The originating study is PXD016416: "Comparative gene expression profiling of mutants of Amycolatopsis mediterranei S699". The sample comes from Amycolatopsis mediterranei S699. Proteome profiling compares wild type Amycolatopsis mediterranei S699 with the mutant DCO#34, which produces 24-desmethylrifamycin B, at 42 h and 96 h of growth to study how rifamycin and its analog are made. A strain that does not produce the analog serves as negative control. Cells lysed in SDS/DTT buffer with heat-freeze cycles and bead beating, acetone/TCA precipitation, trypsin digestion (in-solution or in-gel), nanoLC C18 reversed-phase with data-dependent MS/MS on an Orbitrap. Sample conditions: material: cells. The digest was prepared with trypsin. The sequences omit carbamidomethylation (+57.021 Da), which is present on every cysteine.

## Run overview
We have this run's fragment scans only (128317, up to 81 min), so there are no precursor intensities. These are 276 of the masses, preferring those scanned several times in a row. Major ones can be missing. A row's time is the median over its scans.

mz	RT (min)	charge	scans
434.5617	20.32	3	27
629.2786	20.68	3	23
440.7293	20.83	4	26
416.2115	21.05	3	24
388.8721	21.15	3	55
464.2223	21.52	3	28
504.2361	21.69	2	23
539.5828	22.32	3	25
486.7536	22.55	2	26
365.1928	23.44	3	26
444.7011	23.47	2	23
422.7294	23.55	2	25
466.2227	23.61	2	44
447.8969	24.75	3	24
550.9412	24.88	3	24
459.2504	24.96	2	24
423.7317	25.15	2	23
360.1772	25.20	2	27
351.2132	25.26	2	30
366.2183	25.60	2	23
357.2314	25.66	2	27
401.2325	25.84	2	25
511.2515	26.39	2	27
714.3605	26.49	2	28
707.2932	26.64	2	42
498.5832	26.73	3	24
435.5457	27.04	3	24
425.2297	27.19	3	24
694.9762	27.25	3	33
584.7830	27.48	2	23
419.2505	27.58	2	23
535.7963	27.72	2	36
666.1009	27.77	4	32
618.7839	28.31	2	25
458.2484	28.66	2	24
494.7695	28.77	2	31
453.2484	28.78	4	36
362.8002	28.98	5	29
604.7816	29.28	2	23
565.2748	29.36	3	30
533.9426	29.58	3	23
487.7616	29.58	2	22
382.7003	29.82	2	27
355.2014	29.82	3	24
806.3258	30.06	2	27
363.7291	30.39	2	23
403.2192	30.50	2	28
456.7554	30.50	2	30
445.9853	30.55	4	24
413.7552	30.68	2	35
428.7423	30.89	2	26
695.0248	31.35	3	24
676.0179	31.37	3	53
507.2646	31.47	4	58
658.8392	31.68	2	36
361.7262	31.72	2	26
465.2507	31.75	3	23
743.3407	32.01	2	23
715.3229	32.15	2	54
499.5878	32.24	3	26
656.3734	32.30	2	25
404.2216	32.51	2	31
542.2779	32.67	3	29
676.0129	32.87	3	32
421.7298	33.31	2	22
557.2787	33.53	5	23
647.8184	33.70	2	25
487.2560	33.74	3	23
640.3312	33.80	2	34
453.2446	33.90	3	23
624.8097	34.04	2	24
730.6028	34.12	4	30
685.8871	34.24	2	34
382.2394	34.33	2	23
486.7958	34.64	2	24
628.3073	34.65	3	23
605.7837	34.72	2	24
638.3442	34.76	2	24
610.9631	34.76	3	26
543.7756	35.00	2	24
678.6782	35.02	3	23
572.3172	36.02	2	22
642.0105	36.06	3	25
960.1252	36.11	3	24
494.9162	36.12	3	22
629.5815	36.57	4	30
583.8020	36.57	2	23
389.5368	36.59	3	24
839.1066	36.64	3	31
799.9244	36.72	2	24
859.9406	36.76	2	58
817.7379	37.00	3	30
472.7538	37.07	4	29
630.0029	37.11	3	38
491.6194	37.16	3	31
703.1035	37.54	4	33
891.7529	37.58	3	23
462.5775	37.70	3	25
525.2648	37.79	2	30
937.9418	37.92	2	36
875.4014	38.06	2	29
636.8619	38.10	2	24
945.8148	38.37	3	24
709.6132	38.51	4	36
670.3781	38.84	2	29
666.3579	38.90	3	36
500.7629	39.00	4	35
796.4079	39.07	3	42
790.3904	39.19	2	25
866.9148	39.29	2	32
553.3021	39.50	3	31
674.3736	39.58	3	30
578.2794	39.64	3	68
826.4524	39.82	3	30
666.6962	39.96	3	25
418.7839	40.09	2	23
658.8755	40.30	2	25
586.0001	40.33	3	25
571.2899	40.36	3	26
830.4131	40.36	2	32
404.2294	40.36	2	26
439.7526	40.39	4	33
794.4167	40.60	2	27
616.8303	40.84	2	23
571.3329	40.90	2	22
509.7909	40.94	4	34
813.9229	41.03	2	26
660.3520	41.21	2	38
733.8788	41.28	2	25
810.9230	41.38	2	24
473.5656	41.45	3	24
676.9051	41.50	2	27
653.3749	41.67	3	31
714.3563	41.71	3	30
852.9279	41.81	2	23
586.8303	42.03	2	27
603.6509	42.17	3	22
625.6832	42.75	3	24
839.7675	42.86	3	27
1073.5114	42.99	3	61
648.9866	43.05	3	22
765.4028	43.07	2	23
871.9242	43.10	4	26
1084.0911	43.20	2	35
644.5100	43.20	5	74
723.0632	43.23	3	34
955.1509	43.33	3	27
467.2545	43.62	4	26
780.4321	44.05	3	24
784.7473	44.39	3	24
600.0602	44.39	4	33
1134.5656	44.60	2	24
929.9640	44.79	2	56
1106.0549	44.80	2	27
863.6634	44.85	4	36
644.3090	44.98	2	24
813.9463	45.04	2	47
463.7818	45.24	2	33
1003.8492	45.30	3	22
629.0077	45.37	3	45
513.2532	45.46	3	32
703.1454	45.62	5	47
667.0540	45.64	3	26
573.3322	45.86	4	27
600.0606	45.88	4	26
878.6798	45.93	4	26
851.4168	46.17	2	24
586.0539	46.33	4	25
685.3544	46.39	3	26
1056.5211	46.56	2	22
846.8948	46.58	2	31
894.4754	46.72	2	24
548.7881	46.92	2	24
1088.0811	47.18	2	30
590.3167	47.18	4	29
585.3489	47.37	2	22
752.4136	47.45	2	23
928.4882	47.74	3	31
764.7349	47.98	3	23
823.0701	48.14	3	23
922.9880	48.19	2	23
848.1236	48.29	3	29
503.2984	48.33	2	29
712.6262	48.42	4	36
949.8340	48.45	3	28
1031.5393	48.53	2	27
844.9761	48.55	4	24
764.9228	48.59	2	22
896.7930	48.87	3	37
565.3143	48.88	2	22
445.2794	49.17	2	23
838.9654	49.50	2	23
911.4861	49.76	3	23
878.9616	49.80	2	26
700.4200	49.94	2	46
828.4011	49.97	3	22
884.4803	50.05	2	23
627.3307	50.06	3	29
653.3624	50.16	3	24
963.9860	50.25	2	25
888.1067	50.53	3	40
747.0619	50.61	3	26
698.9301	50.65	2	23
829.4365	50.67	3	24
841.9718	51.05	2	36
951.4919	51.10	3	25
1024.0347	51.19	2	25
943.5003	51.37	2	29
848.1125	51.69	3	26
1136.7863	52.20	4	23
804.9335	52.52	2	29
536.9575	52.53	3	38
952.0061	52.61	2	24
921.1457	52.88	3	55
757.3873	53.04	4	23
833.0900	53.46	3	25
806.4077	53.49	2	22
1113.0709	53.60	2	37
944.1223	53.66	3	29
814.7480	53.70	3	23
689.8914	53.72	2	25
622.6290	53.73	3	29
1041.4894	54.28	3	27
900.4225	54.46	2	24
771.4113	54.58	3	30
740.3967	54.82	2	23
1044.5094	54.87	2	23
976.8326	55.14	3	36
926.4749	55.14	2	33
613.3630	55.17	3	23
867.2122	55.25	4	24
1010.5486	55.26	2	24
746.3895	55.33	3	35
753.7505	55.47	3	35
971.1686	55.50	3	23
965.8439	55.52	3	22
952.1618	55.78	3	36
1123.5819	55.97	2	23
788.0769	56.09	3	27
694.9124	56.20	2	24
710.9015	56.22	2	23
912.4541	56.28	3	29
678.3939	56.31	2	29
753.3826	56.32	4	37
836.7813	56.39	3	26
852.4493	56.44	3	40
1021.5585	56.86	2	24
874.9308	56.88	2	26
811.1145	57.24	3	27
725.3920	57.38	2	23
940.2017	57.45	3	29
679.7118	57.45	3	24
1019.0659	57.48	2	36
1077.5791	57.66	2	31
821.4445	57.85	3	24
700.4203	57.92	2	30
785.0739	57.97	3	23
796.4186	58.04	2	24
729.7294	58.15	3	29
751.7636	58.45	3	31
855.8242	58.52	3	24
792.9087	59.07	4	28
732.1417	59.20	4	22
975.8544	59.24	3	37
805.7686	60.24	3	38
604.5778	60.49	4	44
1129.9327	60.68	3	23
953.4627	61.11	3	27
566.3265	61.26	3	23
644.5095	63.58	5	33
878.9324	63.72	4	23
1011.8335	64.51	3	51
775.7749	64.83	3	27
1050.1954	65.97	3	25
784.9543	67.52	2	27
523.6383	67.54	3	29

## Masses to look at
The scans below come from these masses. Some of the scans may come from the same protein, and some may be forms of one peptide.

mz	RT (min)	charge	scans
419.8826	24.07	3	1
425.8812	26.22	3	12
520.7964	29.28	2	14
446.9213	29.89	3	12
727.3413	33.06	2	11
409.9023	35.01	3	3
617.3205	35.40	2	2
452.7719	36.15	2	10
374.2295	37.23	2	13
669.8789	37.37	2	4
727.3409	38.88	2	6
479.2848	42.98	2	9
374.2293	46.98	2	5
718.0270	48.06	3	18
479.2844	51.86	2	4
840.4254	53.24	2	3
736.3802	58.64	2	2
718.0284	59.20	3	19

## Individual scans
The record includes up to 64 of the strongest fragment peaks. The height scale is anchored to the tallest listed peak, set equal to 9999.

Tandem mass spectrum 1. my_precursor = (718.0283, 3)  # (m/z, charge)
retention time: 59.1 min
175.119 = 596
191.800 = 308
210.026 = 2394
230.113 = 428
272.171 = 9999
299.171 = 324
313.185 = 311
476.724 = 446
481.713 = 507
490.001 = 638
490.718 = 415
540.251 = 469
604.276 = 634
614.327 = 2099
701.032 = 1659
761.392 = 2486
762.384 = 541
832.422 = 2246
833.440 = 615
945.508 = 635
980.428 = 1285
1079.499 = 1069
Putative peptide: TQDKDGYTAVQLAFGAVDPR
Certainty: 90%
Source protein: Large ribosomal subunit protein uL3 (rplC, A0A9R0NRA0)
Identified fragments: y1 175.119 | b2 230.113 | y2 272.171 | int AVQ 299.171 | int QLA 313.185 | b9-18^2 481.713 | b9^2 490.718 | b10^2 540.251 | b11^2 604.276 | y6 614.327 | y7 761.392 | y8 832.422 | y9 945.508 | b9 980.428 | b10 1079.499

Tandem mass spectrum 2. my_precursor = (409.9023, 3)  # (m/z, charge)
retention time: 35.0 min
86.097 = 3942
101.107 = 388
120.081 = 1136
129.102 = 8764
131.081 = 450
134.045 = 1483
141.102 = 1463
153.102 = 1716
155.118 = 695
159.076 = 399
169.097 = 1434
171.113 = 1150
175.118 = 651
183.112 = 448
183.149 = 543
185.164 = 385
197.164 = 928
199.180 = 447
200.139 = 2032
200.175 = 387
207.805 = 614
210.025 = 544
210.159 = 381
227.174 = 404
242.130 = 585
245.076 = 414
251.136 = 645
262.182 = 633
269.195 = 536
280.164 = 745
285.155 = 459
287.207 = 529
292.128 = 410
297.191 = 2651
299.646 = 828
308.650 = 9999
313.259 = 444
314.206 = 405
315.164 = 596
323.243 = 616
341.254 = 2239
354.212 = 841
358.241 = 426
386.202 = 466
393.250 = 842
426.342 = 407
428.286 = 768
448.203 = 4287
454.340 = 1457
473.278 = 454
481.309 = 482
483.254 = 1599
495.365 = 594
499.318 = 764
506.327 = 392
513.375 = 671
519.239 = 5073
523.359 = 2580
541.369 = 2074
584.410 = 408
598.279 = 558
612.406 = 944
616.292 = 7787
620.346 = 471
Putative peptide: unidentified

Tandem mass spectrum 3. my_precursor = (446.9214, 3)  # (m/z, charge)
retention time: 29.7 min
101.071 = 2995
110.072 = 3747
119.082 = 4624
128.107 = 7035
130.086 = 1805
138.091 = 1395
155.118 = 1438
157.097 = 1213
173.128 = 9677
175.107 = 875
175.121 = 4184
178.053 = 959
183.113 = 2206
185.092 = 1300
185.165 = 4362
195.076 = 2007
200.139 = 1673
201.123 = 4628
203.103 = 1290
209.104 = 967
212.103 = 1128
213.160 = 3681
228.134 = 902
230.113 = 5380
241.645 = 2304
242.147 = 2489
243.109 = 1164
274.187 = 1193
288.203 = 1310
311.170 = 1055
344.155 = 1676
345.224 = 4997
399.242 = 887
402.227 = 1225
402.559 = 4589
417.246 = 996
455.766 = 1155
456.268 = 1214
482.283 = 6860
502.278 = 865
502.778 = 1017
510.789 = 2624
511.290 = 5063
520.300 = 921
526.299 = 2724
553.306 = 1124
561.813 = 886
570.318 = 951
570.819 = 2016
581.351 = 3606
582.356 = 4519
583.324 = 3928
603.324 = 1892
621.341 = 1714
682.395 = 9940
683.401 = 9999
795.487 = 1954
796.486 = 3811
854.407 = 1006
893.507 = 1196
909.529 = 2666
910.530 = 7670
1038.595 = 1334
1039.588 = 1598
Putative peptide: VTTQNLTVHAVR
Certainty: 99%
Source protein: Large ribosomal subunit protein uL3 (rplC, A0A9R0NRA0)
Identified fragments: immonium Q 101.071 | immonium H 110.072 | a2 173.128 | y1 175.121 | b2-18 183.113 | b2 201.123 | y4^2 241.645 | y2 274.187 | int TQN 344.155 | y3 345.224 | y4 482.283 | y5 581.351 | y6 682.395 | y7 795.487 | y8 909.529

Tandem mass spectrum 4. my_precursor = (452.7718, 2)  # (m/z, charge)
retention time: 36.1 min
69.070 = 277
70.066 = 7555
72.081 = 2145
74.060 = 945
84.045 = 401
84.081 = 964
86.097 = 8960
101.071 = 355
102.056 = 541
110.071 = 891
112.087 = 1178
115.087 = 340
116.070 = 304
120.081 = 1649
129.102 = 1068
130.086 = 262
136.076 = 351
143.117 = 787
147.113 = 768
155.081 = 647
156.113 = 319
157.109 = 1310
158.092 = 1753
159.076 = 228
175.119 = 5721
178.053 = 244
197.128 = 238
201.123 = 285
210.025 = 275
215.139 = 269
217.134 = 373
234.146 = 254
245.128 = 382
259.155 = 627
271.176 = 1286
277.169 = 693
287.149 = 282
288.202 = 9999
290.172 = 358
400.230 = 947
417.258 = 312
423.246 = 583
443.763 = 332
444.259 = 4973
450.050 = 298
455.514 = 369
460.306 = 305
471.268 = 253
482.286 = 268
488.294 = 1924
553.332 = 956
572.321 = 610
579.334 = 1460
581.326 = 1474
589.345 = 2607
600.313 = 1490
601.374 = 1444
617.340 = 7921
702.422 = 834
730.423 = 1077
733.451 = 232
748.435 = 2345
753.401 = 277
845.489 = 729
Putative peptide: RFLAELR
Certainty: 99%
Source protein: Large ribosomal subunit protein uL3 (rplC, A0A9R0NRA0)
Identified fragments: immonium E-18 84.045 | immonium L/I 86.097 | immonium E 102.056 | immonium R-17 112.087 | immonium F 120.081 | y1-18 157.109 | y1-17 158.092 | y1 175.119 | y2-17 271.176 | b2-17 287.149 | y2 288.202 | b3-17 400.230 | b3 417.258 | p-18^2 443.763 | p-17^2 444.259 | b4-17 471.268 | b4 488.294 | a5 589.345 | b5-17 600.313 | b5 617.340 | b6 730.423 | y6 748.435

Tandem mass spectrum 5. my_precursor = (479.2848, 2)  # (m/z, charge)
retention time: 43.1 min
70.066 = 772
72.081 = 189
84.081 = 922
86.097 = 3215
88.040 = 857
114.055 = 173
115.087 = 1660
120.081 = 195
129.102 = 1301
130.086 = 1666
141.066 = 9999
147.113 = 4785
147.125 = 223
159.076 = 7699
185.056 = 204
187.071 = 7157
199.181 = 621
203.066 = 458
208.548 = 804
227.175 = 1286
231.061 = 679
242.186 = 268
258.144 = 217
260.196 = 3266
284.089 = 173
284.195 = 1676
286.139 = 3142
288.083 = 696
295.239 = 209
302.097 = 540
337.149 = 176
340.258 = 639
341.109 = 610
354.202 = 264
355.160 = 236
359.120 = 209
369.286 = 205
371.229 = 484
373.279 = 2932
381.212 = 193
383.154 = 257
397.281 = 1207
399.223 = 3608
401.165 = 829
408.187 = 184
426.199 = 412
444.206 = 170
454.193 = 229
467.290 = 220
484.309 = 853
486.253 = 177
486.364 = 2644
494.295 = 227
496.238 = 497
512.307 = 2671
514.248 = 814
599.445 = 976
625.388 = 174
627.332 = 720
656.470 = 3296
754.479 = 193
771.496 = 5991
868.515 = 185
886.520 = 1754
Putative peptide: ADDGLLLIK
Certainty: 99%
Source protein: Large ribosomal subunit protein uL3 (rplC, A0A9R0NRA0)
Identified fragments: immonium K-17 84.081 | immonium L/I 86.097 | immonium D 88.040 | y1-18 129.102 | y1-17 130.086 | y1 147.113 | a2 159.076 | b2 187.071 | int LL-28 199.181 | int DD-28 203.066 | int LL 227.175 | int DD 231.061 | y2-18 242.186 | y2 260.196 | b3-18 284.089 | int GLL 284.195 | int DGL 286.139 | int DDG 288.083 | b3 302.097 | int LLL 340.258 | b4-18 341.109 | b4 359.120 | y3 373.279 | int GLLL 397.281 | int DGLL 399.223 | int DDGL 401.165 | b5-18 454.193 | y4 486.364 | y5 599.445 | y6 656.470 | y7 771.496 | y8-18 868.515 | y8 886.520

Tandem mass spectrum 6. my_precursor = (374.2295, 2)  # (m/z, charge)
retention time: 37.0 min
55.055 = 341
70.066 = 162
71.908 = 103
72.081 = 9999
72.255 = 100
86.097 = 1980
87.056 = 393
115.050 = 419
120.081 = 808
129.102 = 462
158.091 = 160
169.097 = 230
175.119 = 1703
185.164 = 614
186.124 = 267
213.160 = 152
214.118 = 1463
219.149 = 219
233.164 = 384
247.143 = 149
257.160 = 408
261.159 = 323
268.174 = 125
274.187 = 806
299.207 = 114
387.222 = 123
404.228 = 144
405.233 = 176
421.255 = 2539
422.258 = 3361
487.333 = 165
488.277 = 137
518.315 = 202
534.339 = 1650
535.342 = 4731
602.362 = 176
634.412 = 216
Putative peptide: GGVLFVR
Certainty: 99%
Source protein: Large ribosomal subunit protein uL3 (rplC, A0A9R0NRA0)
Identified fragments: immonium V 72.081 | immonium L/I 86.097 | a2 87.056 | b2 115.050 | immonium F 120.081 | y1-17 158.091 | y1 175.119 | int VL-28 185.164 | a3 186.124 | int VL 213.160 | b3 214.118 | int FV-28 219.149 | int LF-28 233.164 | int FV 247.143 | y2-17 257.160 | int LF 261.159 | y2 274.187 | y3-17 404.228 | y3 421.255 | y4 534.339

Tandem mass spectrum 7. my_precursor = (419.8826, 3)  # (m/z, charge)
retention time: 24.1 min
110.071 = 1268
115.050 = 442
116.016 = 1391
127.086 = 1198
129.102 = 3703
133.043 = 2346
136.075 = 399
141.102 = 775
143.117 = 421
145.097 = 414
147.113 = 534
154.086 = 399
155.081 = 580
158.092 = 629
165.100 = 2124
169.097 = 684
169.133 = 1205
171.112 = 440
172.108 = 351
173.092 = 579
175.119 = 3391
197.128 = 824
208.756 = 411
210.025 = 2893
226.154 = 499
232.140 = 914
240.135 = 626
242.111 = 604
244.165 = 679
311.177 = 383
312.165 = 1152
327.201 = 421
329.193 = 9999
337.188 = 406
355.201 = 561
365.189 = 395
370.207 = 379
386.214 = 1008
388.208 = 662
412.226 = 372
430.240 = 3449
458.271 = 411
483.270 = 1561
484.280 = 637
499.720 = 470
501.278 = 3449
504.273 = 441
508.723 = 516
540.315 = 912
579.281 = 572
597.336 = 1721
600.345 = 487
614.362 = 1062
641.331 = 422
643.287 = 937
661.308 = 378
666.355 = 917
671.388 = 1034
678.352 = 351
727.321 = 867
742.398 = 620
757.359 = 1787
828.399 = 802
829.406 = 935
Putative peptide: KPGSIGGCATPGR
Certainty: 99%
Source protein: Large ribosomal subunit protein uL3 (rplC, A0A9R0NRA0)
Identified fragments: int GG 115.050 | int PG-28 127.086 | immonium C(cam) 133.043 | int IG-28 143.117 | int AT-28 145.097 | int PG 155.081 | y1-17 158.092 | y3^2 165.100 | int IG 171.112 | int AT 173.092 | y1 175.119 | b2 226.154 | y2 232.140 | int PGS 242.111 | y3-17 312.165 | y3 329.193 | b4 370.207 | y4-18 412.226 | y4 430.240 | y5-18 483.270 | y5 501.278 | b6 540.315 | b7 597.336 | y6 661.308 | b8 757.359 | b9 828.399

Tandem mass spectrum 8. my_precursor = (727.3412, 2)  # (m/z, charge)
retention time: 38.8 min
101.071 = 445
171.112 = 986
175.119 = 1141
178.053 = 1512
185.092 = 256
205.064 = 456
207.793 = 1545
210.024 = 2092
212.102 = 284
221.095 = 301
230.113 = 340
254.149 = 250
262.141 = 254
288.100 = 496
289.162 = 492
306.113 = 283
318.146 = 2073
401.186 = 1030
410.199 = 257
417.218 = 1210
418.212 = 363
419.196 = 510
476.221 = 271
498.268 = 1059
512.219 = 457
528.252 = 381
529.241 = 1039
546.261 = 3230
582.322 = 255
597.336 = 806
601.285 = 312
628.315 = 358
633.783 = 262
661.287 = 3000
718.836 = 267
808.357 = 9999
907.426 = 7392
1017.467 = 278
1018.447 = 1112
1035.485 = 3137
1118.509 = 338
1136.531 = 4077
Putative peptide: LGM(ox)TQVFDEQNR
Certainty: 99%
Source protein: Large ribosomal subunit protein uL3 (rplC, A0A9R0NRA0)
Identified fragments: immonium Q 101.071 | b2 171.112 | y1 175.119 | int GM(ox) 205.064 | int TQ-18 212.102 | int TQ 230.113 | b3-64 254.149 | int GM(ox)T-18 288.100 | y2 289.162 | int GM(ox)T 306.113 | b3 318.146 | b4-18 401.186 | y3 417.218 | b4 419.196 | y4-18 528.252 | b5-18 529.241 | y4 546.261 | b6-64 582.322 | b6-18 628.315 | y5 661.287 | y6 808.357 | y7 907.426 | y8-18 1017.467 | y8-17 1018.447 | y8 1035.485 | y9-18 1118.509 | y9 1136.531

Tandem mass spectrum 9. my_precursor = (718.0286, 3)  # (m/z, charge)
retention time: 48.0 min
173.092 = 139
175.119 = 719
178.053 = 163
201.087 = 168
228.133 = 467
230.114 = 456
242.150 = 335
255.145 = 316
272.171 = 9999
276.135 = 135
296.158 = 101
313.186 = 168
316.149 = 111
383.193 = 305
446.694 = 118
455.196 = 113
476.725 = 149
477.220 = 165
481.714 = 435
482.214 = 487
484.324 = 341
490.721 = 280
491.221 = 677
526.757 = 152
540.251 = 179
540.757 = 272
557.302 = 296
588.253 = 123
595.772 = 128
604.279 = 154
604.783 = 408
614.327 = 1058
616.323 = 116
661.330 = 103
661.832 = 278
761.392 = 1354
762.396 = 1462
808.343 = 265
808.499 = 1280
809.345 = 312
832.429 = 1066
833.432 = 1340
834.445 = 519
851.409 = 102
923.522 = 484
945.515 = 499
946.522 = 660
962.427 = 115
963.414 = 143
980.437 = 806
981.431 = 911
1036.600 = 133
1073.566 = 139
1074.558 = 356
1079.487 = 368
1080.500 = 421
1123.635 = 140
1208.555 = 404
Same precursor as scan 1, but 11 min earlier. Shared peaks include scan 1's b10^2, b11^2, y1, y2, y6, y7, y8 and y9.
Putative peptide: TQDKDGYTAVQLAFGAVDPR
Certainty: 99%
Source protein: Large ribosomal subunit protein uL3 (rplC, A0A9R0NRA0)
Identified fragments: int TA 173.092 | y1 175.119 | int VQ 228.133 | b2 230.114 | int QL 242.150 | y2-17 255.145 | y2 272.171 | int AFG 276.135 | int QLA 313.186 | int AVDP 383.193 | b8-17^2 446.694 | b8^2 455.196 | b9-18^2 481.714 | b9-17^2 482.214 | b9^2 490.721 | b10^2 540.251 | y5 557.302 | b5 588.253 | b11-17^2 595.772 | b11^2 604.279 | y6 614.327 | y7 761.392 | b7 808.343 | y8 832.429 | y9 945.515 | b9-18 962.427 | b9-17 963.414 | b9 980.437 | y10 1073.566 | b10 1079.487 | b10 M+1 1080.500

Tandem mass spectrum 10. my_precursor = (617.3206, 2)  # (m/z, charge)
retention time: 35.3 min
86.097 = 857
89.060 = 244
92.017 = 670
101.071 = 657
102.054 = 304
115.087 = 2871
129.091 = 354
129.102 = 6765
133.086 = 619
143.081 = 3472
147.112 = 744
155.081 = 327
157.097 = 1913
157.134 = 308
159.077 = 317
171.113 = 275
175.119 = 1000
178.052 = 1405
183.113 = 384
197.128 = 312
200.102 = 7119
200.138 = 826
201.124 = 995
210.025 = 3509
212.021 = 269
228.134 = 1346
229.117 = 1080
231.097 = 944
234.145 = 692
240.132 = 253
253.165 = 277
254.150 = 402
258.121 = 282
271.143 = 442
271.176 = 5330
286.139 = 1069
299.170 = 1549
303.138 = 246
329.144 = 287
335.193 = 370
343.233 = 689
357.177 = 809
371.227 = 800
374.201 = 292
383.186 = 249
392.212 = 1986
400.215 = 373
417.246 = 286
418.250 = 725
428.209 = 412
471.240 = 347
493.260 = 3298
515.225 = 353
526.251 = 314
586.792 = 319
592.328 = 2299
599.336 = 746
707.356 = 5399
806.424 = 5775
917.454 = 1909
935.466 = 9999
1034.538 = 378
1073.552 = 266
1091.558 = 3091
Putative peptide: AAGVEVDVTGTSK
Certainty: 99%
Source protein: Large ribosomal subunit protein uL3 (rplC, A0A9R0NRA0)
Identified fragments: immonium E 102.054 | a2 115.087 | y1-18 129.102 | b2 143.081 | y1 147.112 | int GV 157.097 | int TG 159.077 | int VT-18 183.113 | b3 200.102 | int VT 201.124 | int AGV 228.134 | int VE 229.117 | y2 234.145 | a4 271.176 | int GVE 286.139 | b4 299.170 | y3 335.193 | int AGVE 357.177 | y4-18 374.201 | y4 392.212 | a5 400.215 | b5 428.209 | y5 493.260 | y6 592.328 | y7 707.356 | y8 806.424 | y9-18 917.454 | y9 935.466 | y10 1034.538 | y11-18 1073.552 | y11 1091.558

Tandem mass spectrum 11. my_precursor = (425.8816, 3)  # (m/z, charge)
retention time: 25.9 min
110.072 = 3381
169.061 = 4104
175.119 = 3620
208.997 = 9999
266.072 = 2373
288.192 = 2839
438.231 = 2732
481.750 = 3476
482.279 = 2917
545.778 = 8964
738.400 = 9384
Putative peptide: GQGASHGAQAVHR
Certainty: 99%
Source protein: Large ribosomal subunit protein uL3 (rplC, A0A9R0NRA0)
Identified fragments: immonium H 110.072 | b2-17 169.061 | y1 175.119 | y8^2 438.231 | y9^2 481.750 | y4 482.279 | y11^2 545.778 | y7 738.400

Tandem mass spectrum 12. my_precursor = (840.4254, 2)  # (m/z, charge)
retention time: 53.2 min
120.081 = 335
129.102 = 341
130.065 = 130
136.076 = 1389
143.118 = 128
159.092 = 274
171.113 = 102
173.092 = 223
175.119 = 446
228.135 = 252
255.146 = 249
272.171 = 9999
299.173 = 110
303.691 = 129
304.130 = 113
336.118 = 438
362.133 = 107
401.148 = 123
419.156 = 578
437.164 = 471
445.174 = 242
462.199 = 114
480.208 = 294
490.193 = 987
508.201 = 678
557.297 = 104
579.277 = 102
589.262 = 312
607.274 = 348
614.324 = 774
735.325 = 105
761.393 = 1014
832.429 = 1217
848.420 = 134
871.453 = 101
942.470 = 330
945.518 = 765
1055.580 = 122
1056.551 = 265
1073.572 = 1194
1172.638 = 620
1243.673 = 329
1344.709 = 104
Against scan 1, the neutral mass is about 472.23 Da lighter. The peaks in common include scan 1's y1, y2, y6, y7, y8 and y9. Moved by the same mass: that scan's b9 to 508.201 (b5 here), b10 to 607.274 (b6 here).
Putative peptide: DGYTAVQLAFGAVDPR
Certainty: 99%
Source protein: Large ribosomal subunit protein uL3 (rplC, A0A9R0NRA0)
Identified fragments: immonium F 120.081 | immonium Y 136.076 | int AV-28 143.118 | int AV 171.113 | int TA 173.092 | y1 175.119 | int VQ 228.135 | y2-17 255.146 | y2 272.171 | int AVQ 299.173 | b3 336.118 | b4-18 419.156 | b4 437.164 | a5 480.208 | b5-18 490.193 | b5 508.201 | y5 557.297 | a6 579.277 | b6-18 589.262 | b6 607.274 | y6 614.324 | b7 735.325 | y7 761.393 | y8 832.429 | b8 848.420 | y9 945.518 | y10-17 1056.551 | y10 1073.572 | y11 1172.638 | y12 1243.673 | y13 1344.709

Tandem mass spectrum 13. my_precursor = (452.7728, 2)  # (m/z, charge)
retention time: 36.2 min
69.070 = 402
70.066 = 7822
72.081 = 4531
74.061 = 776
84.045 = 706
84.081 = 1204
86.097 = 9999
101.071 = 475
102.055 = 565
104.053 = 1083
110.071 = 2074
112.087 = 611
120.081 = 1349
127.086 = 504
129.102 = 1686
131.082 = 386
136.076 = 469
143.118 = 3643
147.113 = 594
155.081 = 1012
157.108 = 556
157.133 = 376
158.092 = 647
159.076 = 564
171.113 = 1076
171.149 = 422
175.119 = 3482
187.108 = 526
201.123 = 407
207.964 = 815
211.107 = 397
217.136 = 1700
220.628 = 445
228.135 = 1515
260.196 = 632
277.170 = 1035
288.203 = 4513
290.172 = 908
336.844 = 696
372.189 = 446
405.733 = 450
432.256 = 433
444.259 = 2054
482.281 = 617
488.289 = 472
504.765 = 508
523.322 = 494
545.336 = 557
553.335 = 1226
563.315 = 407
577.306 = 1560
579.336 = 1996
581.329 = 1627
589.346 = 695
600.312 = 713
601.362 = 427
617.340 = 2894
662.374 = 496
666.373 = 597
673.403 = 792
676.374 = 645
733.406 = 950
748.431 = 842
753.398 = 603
Same precursor as scan 4 and at about the same time. Shared peaks include that scan's b4, b5, y1, y2 and y6.
Putative peptide: RFLAELR
Certainty: 98%
Source protein: Large ribosomal subunit protein uL3 (rplC, A0A9R0NRA0)
Identified fragments: immonium E-18 84.045 | immonium L/I 86.097 | immonium E 102.055 | immonium R-17 112.087 | immonium F 120.081 | y1-18 157.108 | y1-17 158.092 | y1 175.119 | y2 288.203 | p-17^2 444.259 | b4 488.289 | a5 589.346 | b5-17 600.312 | y5 601.362 | b5 617.340 | y6 748.431

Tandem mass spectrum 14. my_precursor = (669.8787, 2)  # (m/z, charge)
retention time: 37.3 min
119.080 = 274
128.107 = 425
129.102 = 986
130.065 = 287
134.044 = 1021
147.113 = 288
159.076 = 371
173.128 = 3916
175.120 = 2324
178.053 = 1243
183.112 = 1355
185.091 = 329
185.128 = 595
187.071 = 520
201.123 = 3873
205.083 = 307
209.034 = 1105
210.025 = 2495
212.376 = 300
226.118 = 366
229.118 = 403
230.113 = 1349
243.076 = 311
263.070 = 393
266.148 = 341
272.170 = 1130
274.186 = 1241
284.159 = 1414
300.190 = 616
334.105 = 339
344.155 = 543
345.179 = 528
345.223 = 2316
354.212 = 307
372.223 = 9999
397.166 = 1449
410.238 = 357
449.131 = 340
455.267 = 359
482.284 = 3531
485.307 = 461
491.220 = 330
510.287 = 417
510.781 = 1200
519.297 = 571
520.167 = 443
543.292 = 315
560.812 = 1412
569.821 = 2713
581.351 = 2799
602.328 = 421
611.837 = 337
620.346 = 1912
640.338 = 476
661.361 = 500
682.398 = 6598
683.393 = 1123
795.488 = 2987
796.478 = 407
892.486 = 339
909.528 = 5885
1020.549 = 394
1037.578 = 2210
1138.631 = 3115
Same neutral mass as scan 3, at another charge, but 8 min later. Recurring here: scan 3's y1, y2, y3, y4, y5, y6, y7 and y8.
Putative peptide: VTTQNLTVHAVR
Certainty: 99%
Source protein: Large ribosomal subunit protein uL3 (rplC, A0A9R0NRA0)
Identified fragments: a2 173.128 | y1 175.120 | b2-18 183.112 | b2 201.123 | int TQ 230.113 | y2 274.186 | b3-18 284.159 | int TQN 344.155 | y3 345.223 | y8^2 455.267 | y4 482.284 | y9-18^2 510.287 | y9-17^2 510.781 | y9^2 519.297 | y10-18^2 560.812 | y10^2 569.821 | y5 581.351 | y11-17^2 611.837 | y11^2 620.346 | b6-17 640.338 | p-17^2 661.361 | y6 682.398 | y7 795.488 | y8 909.528 | y9-17 1020.549 | y9 1037.578 | y10 1138.631

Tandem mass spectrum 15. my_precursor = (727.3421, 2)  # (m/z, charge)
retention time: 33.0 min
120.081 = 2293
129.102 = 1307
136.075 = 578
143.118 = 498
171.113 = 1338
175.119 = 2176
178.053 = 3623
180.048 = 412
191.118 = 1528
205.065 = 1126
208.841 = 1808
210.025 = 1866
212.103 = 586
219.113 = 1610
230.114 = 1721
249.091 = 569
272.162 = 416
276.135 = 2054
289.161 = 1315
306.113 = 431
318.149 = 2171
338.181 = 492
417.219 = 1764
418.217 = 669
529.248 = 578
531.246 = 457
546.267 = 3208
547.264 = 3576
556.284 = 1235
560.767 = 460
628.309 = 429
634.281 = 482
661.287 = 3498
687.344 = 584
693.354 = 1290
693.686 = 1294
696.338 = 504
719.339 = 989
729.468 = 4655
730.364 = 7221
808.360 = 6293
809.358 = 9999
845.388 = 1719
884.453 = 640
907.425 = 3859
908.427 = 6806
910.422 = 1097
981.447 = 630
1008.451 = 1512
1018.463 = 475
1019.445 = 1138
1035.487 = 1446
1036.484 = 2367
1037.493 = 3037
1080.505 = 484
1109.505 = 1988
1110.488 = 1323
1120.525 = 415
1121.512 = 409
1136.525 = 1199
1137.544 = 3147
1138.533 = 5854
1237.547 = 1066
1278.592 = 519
The same precursor as scan 8, but 6 min earlier. The peaks in common include scan 8's y2, y3, y4, y5, y6, y7, y8 and y9.
Putative peptide: LGM(ox)TQVFDEQNR
Certainty: 99%
Source protein: Large ribosomal subunit protein uL3 (rplC, A0A9R0NRA0)
Identified fragments: immonium F 120.081 | a2 143.118 | b2 171.113 | y1 175.119 | y2 289.161 | int GM(ox)T 306.113 | b3 318.149 | y3 417.219 | b5-18 529.248 | y4 546.267 | b5 547.264 | b6-18 628.309 | y5 661.287 | y6 808.360 | y7 907.425 | b8 908.427 | y8-17 1018.463 | b9-18 1019.445 | y8 1035.487 | y9 1136.525
Apparently also in the isolation window: FAGATYDPASHYR, charge 2, m/z 728.34; its peaks: b2 219.113 | b3 276.135 | y2 338.181 | y6 730.364 | y7 845.388 | y8 1008.451 | y9 1109.505

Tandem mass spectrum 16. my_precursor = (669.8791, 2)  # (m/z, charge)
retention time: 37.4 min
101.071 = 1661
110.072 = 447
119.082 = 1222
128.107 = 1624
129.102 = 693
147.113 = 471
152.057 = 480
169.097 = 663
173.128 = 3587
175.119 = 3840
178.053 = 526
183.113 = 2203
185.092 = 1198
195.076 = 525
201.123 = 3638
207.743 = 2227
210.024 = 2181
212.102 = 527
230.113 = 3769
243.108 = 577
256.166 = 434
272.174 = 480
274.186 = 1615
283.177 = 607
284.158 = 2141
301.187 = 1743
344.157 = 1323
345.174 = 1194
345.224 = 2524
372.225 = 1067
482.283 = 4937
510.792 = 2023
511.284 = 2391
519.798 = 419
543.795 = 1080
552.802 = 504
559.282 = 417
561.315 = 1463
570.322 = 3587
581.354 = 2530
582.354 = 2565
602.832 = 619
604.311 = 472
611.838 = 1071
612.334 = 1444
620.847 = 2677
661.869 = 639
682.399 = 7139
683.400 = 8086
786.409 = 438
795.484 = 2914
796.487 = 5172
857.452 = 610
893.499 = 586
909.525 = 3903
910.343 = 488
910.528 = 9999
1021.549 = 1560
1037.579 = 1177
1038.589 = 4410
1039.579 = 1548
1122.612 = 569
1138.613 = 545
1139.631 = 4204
The same precursor as scan 14 and at about the same time. Recurring here: that scan's y2, y3, y4, y5, y6, y7, y8 and y9.
Putative peptide: VTTQNLTVHAVR
Certainty: 99%
Source protein: Large ribosomal subunit protein uL3 (rplC, A0A9R0NRA0)
Identified fragments: immonium Q 101.071 | immonium H 110.072 | a2 173.128 | y1 175.119 | b2-18 183.113 | b2 201.123 | y2 274.186 | b3-18 284.158 | int TQN 344.157 | y3 345.224 | y4 482.283 | y10-17^2 561.315 | y5 581.354 | y11-17^2 611.838 | y6 682.399 | y7 795.484 | y8 909.525 | y9 1037.579

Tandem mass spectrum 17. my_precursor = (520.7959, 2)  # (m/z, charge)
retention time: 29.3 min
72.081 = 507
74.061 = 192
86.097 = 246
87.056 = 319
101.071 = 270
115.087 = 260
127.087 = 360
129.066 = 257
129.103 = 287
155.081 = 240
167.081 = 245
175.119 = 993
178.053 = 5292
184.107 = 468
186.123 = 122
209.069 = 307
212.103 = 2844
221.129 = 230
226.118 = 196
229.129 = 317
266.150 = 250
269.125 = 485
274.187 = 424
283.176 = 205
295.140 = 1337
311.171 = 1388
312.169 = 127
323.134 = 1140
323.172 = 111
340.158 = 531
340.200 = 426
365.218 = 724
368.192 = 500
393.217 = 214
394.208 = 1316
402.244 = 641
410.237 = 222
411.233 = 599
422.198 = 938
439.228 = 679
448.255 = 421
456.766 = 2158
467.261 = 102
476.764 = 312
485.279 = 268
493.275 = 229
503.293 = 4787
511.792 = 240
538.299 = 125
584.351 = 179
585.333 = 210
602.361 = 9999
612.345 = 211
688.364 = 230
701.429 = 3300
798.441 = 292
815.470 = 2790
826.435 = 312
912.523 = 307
Putative peptide: AGPNVVTQVR
Certainty: 99%
Source protein: Large ribosomal subunit protein uL3 (rplC, A0A9R0NRA0)
Identified fragments: immonium V 72.081 | immonium T 74.061 | immonium N 87.056 | a2 101.071 | int GP-28 127.087 | b2 129.066 | int GP 155.081 | y1 175.119 | int PN-28 184.107 | int PN 212.103 | b3 226.118 | int GPN 269.125 | y2 274.187 | int PNV 311.171 | a4 312.169 | b4-17 323.134 | b4 340.158 | int GPNV 368.192 | y3 402.244 | int PNVV 410.237 | a5 411.233 | b5-17 422.198 | b5 439.228 | y8-17^2 448.255 | y8^2 456.766 | y9-17^2 476.764 | y9^2 485.279 | y4 503.293 | p-18^2 511.792 | b6 538.299 | y5-18 584.351 | y5-17 585.333 | y5 602.361 | y6 701.429 | y7-17 798.441 | y7 815.470 | y8 912.523

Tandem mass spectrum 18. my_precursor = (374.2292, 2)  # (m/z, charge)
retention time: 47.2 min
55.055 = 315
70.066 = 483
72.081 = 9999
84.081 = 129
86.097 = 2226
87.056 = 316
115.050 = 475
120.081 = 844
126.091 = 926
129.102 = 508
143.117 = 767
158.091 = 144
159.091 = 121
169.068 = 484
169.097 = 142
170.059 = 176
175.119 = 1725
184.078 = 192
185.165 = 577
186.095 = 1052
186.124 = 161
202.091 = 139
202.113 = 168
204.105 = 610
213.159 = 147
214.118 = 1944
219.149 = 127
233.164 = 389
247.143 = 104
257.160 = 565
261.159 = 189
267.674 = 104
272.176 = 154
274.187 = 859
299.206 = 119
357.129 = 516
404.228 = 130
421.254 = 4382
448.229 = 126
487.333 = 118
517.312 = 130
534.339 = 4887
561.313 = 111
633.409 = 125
The same precursor as scan 6, but 10 min later. Recurring here: scan 6's b2, b3, y1, y2, y3 and y4.
Putative peptide: GGVLFVR
Certainty: 99%
Source protein: Large ribosomal subunit protein uL3 (rplC, A0A9R0NRA0)
Identified fragments: immonium V 72.081 | immonium L/I 86.097 | a2 87.056 | b2 115.050 | immonium F 120.081 | y1-17 158.091 | y1 175.119 | int VL-28 185.165 | a3 186.124 | int VL 213.159 | b3 214.118 | int FV-28 219.149 | int LF-28 233.164 | int FV 247.143 | y2-17 257.160 | int LF 261.159 | y4^2 267.674 | y2 274.187 | y3-17 404.228 | y3 421.254 | y4-17 517.312 | y4 534.339 | y5 633.409

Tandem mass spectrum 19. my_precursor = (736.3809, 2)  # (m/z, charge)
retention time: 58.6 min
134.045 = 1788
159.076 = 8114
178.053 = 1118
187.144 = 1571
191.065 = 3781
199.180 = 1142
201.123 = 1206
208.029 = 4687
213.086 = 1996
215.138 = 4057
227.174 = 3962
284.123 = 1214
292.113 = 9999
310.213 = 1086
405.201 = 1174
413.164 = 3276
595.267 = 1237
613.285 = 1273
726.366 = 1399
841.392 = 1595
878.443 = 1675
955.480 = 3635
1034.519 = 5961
Putative peptide: unknown

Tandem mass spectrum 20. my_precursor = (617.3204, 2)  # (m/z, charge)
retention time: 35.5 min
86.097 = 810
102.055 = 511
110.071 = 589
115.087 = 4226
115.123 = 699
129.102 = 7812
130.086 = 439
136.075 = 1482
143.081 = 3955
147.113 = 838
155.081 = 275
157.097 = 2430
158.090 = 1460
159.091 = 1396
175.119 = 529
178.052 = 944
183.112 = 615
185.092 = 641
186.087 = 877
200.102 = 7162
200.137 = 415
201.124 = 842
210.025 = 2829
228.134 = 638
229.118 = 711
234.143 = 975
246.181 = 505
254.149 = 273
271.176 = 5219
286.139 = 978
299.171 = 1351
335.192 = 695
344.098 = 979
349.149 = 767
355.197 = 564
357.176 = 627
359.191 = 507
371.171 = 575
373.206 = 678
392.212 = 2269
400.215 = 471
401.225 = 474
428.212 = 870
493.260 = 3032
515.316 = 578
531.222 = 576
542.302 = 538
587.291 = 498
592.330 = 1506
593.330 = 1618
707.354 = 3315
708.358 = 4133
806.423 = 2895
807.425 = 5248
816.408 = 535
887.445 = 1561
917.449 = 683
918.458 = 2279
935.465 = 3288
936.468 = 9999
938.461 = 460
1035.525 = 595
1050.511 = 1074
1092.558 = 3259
The same precursor as scan 10 and at about the same time. Shared peaks include that scan's y2, y3, y4, y5, y6, y7, y8 and y9.
Putative peptide: AAGVEVDVTGTSK
Certainty: 99%
Source protein: Large ribosomal subunit protein uL3 (rplC, A0A9R0NRA0)
Identified fragments: immonium E 102.055 | a2 115.087 | y1-18 129.102 | y1-17 130.086 | b2 143.081 | y1 147.113 | b3 200.102 | int AGV 228.134 | y2 234.143 | a4 271.176 | int GVE 286.139 | b4 299.171 | y3 335.192 | int AGVE 357.176 | int VTGT 359.191 | y4 392.212 | a5 400.215 | b5 428.212 | y5 493.260 | y6 592.330 | y7 707.354 | y8 806.423 | y9-18 917.449 | y9 935.465

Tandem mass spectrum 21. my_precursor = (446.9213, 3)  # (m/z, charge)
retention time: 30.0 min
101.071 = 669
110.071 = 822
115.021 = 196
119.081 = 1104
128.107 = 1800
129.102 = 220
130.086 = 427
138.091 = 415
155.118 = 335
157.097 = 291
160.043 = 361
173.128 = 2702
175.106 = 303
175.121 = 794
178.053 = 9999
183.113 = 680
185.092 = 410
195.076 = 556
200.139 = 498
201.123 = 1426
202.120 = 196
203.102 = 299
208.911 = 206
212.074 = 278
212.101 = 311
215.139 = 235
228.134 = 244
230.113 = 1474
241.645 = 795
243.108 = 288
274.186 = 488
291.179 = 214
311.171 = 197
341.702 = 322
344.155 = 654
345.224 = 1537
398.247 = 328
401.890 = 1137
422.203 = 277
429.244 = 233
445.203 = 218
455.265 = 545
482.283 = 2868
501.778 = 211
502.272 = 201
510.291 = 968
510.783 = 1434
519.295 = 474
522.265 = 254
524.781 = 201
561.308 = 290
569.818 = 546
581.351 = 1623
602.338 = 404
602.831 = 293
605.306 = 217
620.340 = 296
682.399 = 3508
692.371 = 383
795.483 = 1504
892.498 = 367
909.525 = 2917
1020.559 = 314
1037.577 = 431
The same precursor as scan 3 and at about the same time. Recurring here: that scan's y2, y3, y4, y4^2, y5, y6, y7 and y8.
Putative peptide: VTTQNLTVHAVR
Certainty: 99%
Source protein: Large ribosomal subunit protein uL3 (rplC, A0A9R0NRA0)
Identified fragments: immonium Q 101.071 | immonium H 110.071 | a2 173.128 | int TT-28 175.106 | y1 175.121 | b2-18 183.113 | int TT-18 185.092 | int NL-28 200.139 | b2 201.123 | int TQ-28 202.120 | int TT 203.102 | int TQ-18 212.101 | int LT 215.139 | int NL 228.134 | int TQ 230.113 | y4^2 241.645 | int QN 243.108 | y2 274.186 | y5^2 291.179 | y6^2 341.702 | int TQN 344.155 | y3 345.224 | y7^2 398.247 | int TTQN 445.203 | y8^2 455.265 | y4 482.283 | y9-18^2 510.291 | y9-17^2 510.783 | y9^2 519.295 | y10-17^2 561.308 | y10^2 569.818 | y5 581.351 | y11^2 620.340 | y6 682.399 | y7 795.483 | y8-17 892.498 | y8 909.525 | y9-17 1020.559 | y9 1037.577

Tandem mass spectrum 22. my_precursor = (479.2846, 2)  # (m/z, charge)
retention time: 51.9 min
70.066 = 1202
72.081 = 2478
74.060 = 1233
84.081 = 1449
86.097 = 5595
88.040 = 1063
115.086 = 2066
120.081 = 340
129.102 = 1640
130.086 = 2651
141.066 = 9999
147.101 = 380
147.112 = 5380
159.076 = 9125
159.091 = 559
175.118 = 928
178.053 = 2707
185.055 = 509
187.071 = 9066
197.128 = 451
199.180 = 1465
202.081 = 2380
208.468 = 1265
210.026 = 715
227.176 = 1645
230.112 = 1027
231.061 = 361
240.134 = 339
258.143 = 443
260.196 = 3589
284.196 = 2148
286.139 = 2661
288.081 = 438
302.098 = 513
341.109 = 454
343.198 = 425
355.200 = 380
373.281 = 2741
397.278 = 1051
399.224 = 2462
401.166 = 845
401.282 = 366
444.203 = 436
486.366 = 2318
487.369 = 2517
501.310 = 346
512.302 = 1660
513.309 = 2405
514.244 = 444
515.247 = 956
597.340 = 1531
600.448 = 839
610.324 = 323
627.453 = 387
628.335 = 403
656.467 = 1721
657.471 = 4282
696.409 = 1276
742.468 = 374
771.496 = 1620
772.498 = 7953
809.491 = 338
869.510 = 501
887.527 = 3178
The same precursor as scan 5, but 9 min later. The peaks in common include scan 5's b2, b3, y1, y2, y3, y4, y6 and y7.
Putative peptide: ADDGLLLIK
Certainty: 99%
Source protein: Large ribosomal subunit protein uL3 (rplC, A0A9R0NRA0)
Identified fragments: immonium K-17 84.081 | immonium L/I 86.097 | immonium D 88.040 | y1-18 129.102 | y1-17 130.086 | y1 147.112 | a2 159.076 | b2 187.071 | y2 260.196 | int GLL 284.196 | int DGL 286.139 | int DDG 288.081 | b3 302.098 | b4-18 341.109 | y3 373.281 | int GLLL 397.278 | int DGLL 399.224 | int DDGL 401.166 | y4 486.366 | y6 656.467 | y7 771.496

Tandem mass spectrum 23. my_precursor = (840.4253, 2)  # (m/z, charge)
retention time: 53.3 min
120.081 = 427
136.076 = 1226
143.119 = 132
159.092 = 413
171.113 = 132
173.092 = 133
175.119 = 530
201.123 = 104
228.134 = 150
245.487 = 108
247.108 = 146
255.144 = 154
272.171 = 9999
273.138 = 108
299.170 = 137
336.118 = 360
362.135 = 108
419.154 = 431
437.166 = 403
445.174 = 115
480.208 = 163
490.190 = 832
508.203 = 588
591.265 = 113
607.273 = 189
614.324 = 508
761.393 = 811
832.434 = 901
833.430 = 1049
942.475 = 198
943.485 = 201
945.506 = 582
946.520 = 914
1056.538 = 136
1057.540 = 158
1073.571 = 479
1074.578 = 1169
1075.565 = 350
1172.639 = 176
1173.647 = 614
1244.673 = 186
The same precursor as scan 12 and at about the same time. Shared peaks include scan 12's y1, y2, y6, y7, y8, y9, y10 and y11.
Putative peptide: DGYTAVQLAFGAVDPR
Certainty: 99%
Source protein: Large ribosomal subunit protein uL3 (rplC, A0A9R0NRA0)
Identified fragments: immonium F 120.081 | immonium Y 136.076 | int AV-28 143.119 | int AV 171.113 | int TA 173.092 | y1 175.119 | int VQ 228.134 | y2-17 255.144 | y2 272.171 | int AVQ 299.170 | b3 336.118 | b4-18 419.154 | b4 437.166 | a5 480.208 | b5-18 490.190 | b5 508.203 | b6 607.273 | y6 614.324 | y7 761.393 | y8 832.434 | y9 945.506 | y10-17 1056.538 | y10-17 M+1 1057.540 | y10 1073.571 | y11 1172.639

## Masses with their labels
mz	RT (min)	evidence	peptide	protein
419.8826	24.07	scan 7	KPGSIGGCATPGR	rplC
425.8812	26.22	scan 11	GQGASHGAQAVHR	rplC
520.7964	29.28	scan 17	AGPNVVTQVR	rplC
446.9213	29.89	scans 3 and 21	VTTQNLTVHAVR	rplC
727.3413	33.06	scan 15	LGM(ox)TQVFDEQNR	rplC
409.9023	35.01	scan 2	unknown	-
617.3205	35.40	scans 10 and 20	AAGVEVDVTGTSK	rplC
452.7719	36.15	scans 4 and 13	RFLAELR	rplC
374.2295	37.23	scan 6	GGVLFVR	rplC
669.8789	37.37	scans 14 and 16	VTTQNLTVHAVR	rplC
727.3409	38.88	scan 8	LGM(ox)TQVFDEQNR	rplC
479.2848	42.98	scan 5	ADDGLLLIK	rplC
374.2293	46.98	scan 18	GGVLFVR	rplC
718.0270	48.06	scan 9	TQDKDGYTAVQLAFGAVDPR	rplC
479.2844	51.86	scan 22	ADDGLLLIK	rplC
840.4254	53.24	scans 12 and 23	DGYTAVQLAFGAVDPR	rplC
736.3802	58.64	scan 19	unknown	-
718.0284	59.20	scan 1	TQDKDGYTAVQLAFGAVDPR	rplC

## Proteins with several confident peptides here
- Scans 1, 3, 4, 5, 6, 7, 8, 9, 10, 11, 12, 13, 14, 15, 16, 17, 18, 20, 21, 22 and 23: 11 peptides of Large ribosomal subunit protein uL3 (rplC, A0A9R0NRA0). These scans cover residues 14-25, 34-63, 82-88, 107-119, 134-159, 175-195 and 203-209 of its 218 residues.